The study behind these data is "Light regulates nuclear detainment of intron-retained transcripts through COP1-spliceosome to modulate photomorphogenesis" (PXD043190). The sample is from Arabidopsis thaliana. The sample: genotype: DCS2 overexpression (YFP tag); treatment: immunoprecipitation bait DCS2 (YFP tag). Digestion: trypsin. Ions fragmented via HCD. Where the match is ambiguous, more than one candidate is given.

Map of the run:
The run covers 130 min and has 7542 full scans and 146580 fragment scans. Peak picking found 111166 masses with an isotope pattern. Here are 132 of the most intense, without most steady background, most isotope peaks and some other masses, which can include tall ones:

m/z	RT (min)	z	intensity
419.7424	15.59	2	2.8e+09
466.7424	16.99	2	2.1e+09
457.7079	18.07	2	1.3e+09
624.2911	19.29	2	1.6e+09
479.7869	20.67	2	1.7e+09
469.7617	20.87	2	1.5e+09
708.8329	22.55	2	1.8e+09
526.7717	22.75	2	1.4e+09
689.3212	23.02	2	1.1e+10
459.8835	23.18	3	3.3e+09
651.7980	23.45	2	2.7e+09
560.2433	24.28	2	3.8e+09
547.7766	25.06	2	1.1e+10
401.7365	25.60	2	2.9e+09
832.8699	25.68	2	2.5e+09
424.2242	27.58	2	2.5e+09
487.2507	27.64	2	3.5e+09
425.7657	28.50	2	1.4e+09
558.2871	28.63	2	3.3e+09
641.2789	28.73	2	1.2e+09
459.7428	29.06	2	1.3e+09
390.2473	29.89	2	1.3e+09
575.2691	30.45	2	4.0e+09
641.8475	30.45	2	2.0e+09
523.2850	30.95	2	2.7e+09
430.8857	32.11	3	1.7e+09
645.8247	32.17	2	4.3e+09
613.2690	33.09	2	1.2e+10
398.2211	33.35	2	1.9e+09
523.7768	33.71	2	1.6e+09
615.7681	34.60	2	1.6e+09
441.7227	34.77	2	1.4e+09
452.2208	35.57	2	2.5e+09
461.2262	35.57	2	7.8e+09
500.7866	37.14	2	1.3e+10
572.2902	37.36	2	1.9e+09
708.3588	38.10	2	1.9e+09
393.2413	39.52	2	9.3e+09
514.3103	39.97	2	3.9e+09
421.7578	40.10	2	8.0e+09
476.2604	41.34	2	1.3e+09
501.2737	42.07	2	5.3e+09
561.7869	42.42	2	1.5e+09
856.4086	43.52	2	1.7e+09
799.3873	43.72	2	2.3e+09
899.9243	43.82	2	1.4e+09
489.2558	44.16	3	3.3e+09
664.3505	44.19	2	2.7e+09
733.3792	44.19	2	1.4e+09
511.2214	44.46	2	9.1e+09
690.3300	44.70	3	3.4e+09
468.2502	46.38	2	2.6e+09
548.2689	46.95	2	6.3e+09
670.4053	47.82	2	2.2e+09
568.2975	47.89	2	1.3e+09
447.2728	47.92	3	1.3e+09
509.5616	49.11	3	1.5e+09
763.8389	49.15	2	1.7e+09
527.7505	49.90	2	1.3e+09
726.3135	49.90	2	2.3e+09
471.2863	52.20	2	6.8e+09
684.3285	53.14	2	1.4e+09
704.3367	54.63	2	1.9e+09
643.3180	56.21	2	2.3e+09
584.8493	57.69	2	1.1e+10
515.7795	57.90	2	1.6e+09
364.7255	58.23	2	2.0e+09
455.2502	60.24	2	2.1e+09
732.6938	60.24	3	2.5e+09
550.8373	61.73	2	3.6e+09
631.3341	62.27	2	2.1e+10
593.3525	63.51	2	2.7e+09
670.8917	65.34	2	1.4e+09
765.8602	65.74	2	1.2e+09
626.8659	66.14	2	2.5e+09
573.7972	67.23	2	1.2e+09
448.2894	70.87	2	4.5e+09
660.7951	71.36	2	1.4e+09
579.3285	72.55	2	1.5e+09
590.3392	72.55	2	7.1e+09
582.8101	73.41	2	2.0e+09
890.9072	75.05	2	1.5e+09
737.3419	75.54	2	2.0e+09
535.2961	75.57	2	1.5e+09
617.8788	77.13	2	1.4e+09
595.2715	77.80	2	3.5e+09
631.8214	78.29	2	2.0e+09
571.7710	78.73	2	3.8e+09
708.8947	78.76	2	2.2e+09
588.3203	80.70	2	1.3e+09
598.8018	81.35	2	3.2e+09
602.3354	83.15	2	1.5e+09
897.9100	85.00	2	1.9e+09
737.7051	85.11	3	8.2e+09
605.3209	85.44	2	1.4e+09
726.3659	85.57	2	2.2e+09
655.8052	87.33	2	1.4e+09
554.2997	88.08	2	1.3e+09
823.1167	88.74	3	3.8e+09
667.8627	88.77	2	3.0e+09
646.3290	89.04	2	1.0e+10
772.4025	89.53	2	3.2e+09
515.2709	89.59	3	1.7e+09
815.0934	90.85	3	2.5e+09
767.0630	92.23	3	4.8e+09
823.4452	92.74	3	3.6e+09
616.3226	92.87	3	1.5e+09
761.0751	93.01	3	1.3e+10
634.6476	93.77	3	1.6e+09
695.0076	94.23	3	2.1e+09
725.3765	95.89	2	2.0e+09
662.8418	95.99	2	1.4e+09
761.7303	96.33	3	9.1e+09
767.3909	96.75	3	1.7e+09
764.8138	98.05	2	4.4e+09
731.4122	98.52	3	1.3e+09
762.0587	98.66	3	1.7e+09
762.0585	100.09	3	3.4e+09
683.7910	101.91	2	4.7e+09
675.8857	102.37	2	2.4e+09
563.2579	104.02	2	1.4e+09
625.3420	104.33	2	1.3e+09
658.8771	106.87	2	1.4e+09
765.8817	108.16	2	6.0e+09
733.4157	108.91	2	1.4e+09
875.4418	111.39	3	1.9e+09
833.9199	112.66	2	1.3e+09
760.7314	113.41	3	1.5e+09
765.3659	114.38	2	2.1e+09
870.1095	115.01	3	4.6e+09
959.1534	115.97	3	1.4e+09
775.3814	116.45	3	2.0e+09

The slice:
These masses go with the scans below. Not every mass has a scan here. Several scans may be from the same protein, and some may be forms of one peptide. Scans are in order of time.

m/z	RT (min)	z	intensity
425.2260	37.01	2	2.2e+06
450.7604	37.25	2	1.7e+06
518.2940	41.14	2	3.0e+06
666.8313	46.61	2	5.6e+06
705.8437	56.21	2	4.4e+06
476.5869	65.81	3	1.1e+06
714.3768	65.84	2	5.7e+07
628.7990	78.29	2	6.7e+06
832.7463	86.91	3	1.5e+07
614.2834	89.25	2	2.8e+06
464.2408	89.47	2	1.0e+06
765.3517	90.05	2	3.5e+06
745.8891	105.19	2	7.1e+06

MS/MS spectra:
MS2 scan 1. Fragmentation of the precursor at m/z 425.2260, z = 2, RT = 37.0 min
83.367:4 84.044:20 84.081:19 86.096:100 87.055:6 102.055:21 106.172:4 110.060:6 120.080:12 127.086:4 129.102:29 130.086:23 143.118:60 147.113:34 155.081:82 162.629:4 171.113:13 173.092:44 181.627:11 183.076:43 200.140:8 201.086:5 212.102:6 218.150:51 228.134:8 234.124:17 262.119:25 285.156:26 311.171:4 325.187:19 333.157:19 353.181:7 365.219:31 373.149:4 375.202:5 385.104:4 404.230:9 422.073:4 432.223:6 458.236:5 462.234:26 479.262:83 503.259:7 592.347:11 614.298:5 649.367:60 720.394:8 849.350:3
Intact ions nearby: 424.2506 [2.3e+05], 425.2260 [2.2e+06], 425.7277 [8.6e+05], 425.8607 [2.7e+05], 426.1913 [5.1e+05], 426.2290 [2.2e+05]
Best hit: EAGLNFAK
How sure: 99%
Alternatives: n/a
Peak labels:
86.096  L/I immonium
479.262  y4
649.367  y6
143.118  GL-CO internal
218.150  y2
173.092  a2
183.076  b2-H2O
147.113  y1
365.219  y3
129.102  y1-H2O
285.156  GLN internal
462.234  y4-NH3
262.119  NF internal
130.086  y1-NH3
102.055  a1
84.044  E-H2O immonium
333.157  NFA internal
325.187  y6 2+
84.081  K-NH3 immonium
234.124  NF-CO internal
171.113  GL internal
120.080  F immonium
592.347  y5
228.134  LN internal
200.140  y2-H2O
353.181  b4-H2O
87.055  N immonium
432.223  GLNF internal
375.202  LNF internal
201.086  b2
614.298  b6-H2O

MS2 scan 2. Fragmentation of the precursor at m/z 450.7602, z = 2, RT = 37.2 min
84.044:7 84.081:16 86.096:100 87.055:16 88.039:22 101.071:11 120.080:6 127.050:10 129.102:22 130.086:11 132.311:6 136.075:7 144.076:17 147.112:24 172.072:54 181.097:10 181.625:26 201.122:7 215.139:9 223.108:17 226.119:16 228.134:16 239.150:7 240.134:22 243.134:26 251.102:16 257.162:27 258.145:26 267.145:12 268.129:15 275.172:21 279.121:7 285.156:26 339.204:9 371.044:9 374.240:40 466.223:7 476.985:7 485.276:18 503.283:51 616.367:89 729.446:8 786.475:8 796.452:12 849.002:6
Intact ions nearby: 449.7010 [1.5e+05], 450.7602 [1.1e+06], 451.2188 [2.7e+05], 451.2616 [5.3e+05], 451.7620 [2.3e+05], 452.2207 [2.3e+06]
Best hit: NGLLEVQK
How sure: 99%
Alternatives: n/a
Peak labels:
86.096  L/I immonium
616.367  y5
172.072  b2
503.283  y4
374.240  y3
257.162  a3
285.156  b3
258.145  y2-NH3
243.134  LE internal
147.112  y1
129.102  y1-H2O
275.172  y2
485.276  y4-H2O
144.076  a2
87.055  a1
228.134  VQ internal
84.081  K-NH3 immonium
268.129  b3-NH3
267.145  b3-H2O
130.086  y1-NH3
101.071  Q immonium
215.139  LE-CO internal
729.446  y6
786.475  y7
84.044  E-H2O immonium

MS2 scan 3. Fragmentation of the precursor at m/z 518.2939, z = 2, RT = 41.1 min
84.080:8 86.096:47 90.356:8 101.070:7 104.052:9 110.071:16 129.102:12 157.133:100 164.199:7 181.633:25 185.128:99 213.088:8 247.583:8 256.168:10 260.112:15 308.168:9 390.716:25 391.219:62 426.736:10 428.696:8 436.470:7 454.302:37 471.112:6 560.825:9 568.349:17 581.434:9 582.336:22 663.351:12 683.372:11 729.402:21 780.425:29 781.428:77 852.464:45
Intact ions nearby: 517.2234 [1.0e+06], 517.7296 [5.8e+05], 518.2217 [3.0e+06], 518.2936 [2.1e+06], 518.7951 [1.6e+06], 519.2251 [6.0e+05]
Best hit: ALAPDNPPLK
How sure: 99%
Alternatives: n/a
Peak labels:
157.133  a2
185.128  b2
86.096  L/I immonium
454.302  y4
780.425  y7
390.716  y7 2+
568.349  y5
129.102  y1-H2O
683.372  y6
256.168  b3
213.088  PD internal
84.080  K-NH3 immonium

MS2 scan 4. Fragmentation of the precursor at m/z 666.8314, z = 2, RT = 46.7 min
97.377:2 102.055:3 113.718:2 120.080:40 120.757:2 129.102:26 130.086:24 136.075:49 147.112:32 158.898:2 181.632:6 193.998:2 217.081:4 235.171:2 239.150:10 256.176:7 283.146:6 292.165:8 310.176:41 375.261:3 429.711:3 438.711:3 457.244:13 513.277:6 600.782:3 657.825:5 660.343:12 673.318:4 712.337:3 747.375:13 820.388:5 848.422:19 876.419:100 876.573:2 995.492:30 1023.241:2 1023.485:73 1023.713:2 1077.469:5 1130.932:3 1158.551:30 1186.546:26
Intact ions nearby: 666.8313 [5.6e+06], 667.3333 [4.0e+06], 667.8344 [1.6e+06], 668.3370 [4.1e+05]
Best hit: VRQEFSEFYK
How sure: 99%
Alternatives: n/a
Peak labels:
876.419  b7
1023.485  b8
136.075  Y immonium
310.176  y2
120.080  F immonium
147.112  y1
995.492  a8
1158.551  a9
129.102  y1-H2O
1186.546  b9
130.086  y1-NH3
848.422  a7
457.244  y3
747.375  b6
660.343  b5
239.150  b2-NH3
292.165  y2-H2O
256.176  b2
513.277  b4
657.825  p-H2O 2+
820.388  y6
673.318  y5
217.081  SE internal
429.711  b7-H2O 2+
102.055  E immonium
438.711  b7 2+

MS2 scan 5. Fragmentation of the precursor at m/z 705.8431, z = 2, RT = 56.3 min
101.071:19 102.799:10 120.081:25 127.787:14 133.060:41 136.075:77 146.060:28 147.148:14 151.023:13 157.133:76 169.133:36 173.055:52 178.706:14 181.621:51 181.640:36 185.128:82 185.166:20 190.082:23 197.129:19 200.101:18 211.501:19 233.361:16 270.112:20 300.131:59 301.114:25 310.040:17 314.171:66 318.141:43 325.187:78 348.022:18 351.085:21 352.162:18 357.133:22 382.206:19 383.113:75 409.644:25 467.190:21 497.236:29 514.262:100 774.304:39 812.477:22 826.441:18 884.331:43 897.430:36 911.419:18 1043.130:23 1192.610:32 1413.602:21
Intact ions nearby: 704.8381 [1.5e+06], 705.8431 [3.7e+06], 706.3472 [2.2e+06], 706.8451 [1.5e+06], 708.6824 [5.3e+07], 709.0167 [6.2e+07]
Best hit: AIEVSGPDGAPVQGN
How sure: 99%
Alternatives: n/a
Peak labels:
514.262  y5
185.128  b2
325.187  PVQ internal
157.133  a2
314.171  b3
300.131  y3-H2O
173.055  y2-NH3
318.141  y3
133.060  y1
897.430  b10
497.236  y5-NH3
301.114  y3-NH3
190.082  y2
101.071  Q immonium
382.206  PVQG internal
911.419  y10

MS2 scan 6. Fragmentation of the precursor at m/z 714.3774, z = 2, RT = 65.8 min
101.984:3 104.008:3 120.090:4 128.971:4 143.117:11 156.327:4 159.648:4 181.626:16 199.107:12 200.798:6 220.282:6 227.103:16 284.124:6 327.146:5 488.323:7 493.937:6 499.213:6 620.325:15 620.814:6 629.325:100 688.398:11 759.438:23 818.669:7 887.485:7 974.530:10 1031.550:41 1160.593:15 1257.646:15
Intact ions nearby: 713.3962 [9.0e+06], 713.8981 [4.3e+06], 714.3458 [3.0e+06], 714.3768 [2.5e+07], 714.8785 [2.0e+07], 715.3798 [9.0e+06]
Best hit: AVPEGSQAAESLLR
How sure: 99%
Alternatives: n/a
Peak labels:
629.325  y12 2+
1031.550  y10
759.438  y7
227.103  PE internal
1160.593  y11
620.325  y12-H2O 2+
1257.646  y12
199.107  PE-CO internal
688.398  y6
143.117  a2
974.530  y9
488.323  y4
284.124  PEG internal
620.814  y12-NH3 2+
499.213  PEGSQ internal

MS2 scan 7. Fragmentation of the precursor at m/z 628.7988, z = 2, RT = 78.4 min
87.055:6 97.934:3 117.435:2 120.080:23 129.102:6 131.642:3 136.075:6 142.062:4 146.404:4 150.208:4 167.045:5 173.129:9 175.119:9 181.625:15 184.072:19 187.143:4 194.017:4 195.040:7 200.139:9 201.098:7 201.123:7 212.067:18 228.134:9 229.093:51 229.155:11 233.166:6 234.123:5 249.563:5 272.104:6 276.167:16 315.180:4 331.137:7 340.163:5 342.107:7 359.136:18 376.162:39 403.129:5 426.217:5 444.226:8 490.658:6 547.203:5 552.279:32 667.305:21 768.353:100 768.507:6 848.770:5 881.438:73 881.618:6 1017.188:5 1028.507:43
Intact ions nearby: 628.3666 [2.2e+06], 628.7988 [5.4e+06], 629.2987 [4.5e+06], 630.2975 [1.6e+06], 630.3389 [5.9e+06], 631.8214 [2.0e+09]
Best hit: NNFITDFETR
How sure: 99%
Alternatives: n/a
Peak labels:
768.353  y6
881.438  y7
229.093  b2
1028.507  y8
376.162  b3
552.279  y4
120.080  F immonium
667.305  y5
212.067  b2-NH3
359.136  b3-NH3
276.167  y2
175.119  y1
201.098  a2
87.055  a1

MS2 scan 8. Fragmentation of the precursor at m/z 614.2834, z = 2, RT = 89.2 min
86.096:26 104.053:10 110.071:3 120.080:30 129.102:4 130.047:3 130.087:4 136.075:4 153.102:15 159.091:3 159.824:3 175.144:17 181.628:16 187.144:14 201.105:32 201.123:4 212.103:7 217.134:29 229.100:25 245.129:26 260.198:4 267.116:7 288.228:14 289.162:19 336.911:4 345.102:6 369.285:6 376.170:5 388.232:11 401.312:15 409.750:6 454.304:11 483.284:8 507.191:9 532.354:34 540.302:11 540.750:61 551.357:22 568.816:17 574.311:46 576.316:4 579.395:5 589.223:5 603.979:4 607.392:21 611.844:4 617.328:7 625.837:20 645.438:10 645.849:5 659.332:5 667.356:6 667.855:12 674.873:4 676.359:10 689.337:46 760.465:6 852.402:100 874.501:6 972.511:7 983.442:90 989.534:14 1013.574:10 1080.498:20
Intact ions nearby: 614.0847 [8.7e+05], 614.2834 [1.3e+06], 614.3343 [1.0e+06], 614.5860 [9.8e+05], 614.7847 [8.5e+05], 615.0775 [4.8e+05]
Best hit: FPMYDWVGGR
How sure: 99%
Alternatives: n/a
Peak labels:
852.402  y7
983.442  y8
540.750  y9 2+
689.337  y6
574.311  y5
201.105  PM-CO internal
120.080  F immonium
217.134  a2
245.129  b2
229.100  PM internal
1080.498  y9
289.162  y3
388.232  y4
104.053  M immonium
507.191  PMYD internal
376.170  b3
136.075  Y immonium
159.091  W immonium

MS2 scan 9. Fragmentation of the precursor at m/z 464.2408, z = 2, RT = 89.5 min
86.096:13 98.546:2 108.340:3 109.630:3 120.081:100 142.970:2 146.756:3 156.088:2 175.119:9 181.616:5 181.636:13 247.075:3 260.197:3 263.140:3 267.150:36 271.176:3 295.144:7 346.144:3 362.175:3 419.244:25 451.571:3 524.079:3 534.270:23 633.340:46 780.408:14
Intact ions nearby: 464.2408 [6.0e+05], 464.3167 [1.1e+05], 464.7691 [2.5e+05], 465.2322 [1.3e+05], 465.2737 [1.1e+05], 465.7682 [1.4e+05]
Best hit: FFVDMLR
How sure: 99%
Alternatives: n/a
Peak labels:
120.081  F immonium
633.340  y5
267.150  a2
419.244  y3
534.270  y4
780.408  y6
86.096  L/I immonium
175.119  y1
295.144  b2
271.176  y2-NH3
346.144  VDM internal
247.075  DM internal

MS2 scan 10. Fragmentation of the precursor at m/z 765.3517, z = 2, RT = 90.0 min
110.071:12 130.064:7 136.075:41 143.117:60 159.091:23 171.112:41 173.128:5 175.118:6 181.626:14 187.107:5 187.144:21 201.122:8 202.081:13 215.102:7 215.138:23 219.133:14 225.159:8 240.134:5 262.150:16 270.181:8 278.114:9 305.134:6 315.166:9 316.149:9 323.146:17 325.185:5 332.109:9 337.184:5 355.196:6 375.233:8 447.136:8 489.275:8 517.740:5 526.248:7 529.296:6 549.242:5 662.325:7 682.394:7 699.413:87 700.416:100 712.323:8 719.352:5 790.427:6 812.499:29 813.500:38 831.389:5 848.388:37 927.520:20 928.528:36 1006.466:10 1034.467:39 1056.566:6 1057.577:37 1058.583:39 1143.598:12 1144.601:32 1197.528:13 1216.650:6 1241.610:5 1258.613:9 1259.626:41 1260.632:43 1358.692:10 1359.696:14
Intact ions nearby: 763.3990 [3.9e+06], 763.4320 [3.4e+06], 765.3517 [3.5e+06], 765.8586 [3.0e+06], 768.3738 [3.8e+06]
Best hit: NAHPELGEWYNSL
How sure: 99%
Alternatives: n/a
Peak labels:
136.075  Y immonium
1034.467  b9
848.388  b8
159.091  W immonium
323.146  b3
219.133  y2
1197.528  b10
110.071  H immonium
315.166  y3-H2O
316.149  y3-NH3
201.122  y2-H2O
662.325  b6
526.248  PELGE internal
305.134  b3-H2O
549.242  b5
719.352  b7
517.740  b9 2+

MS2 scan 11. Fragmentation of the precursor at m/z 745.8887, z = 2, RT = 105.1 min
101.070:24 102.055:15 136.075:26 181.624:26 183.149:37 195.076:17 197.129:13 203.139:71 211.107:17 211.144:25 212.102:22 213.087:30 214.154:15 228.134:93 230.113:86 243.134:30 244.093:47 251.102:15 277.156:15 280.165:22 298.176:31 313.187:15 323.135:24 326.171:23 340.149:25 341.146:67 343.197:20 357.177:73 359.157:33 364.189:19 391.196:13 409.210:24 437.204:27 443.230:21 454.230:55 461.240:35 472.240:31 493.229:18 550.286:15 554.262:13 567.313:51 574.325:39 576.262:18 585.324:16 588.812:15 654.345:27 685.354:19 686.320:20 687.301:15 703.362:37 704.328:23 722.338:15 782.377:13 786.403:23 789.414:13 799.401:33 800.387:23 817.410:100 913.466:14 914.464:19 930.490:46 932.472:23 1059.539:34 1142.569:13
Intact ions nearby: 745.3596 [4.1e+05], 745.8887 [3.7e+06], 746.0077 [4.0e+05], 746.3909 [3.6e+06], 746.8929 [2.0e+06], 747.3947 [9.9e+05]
Best hit: INEPISYIETQIA
How sure: 99%
Alternatives: n/a
Peak labels:
817.410  b7
228.134  b2
357.177  b3
203.139  y2
341.146  NEP internal
454.230  b4
567.313  b5
930.490  b8
574.325  PISYI internal
703.362  PISYIE internal
461.240  PISY internal
1059.539  b9
799.401  b7-H2O
359.157  ETQ internal
472.240  IETQ internal
298.176  PIS internal
437.204  b4-NH3
654.345  b6
136.075  Y immonium
340.149  b3-NH3
101.070  Q immonium
323.135  NEP-H2O internal
800.387  b7-NH3
280.165  PIS-H2O internal
343.197  TQI internal
364.189  ISY internal
493.229  SYIE internal
211.107  b2-NH3
102.055  E immonium
313.187  y3-H2O
550.286  b5-NH3
913.466  b8-NH3
789.414  a7
1142.569  b10-H2O

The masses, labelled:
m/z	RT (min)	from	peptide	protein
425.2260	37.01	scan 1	EAGLNFAK	PGI1
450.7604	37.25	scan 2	NGLLEVQK	PGI1
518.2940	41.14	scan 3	ALAPDNPPLK	PGI1
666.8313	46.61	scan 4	VRQEFSEFYK	RPN9B
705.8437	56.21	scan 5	AIEVSGPDGAPVQGN	CSP4
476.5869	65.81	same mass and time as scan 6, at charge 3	AVPEGSQAAESLLR	accD
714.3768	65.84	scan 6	AVPEGSQAAESLLR	accD
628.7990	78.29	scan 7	NNFITDFETR	RPN9B
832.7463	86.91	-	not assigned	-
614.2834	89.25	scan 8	FPMYDWVGGR	PGI1
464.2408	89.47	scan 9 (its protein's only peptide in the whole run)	FFVDMLR	At1g30440 (rests on one peptide)
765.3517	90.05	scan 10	NAHPELGEWYNSL	RPN9B
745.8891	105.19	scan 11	INEPISYIETQIA	RPN9B

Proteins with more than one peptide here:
- Scans 1, 2, 3 and 8: 4 peptides of Glucose-6-phosphate isomerase 1, chloroplastic (PGI1, Q8H103). These scans cover residues 205-214, 256-263, 267-274 and 299-308 of its 613 residues.
- Scans 4, 7, 10 and 11: 4 peptides of 26S proteasome non-ATPase regulatory subunit 13 homolog B (RPN9B, Q8GYA6). These scans cover residues 12-24, 60-69, 111-123 and 170-179 of its 386 residues.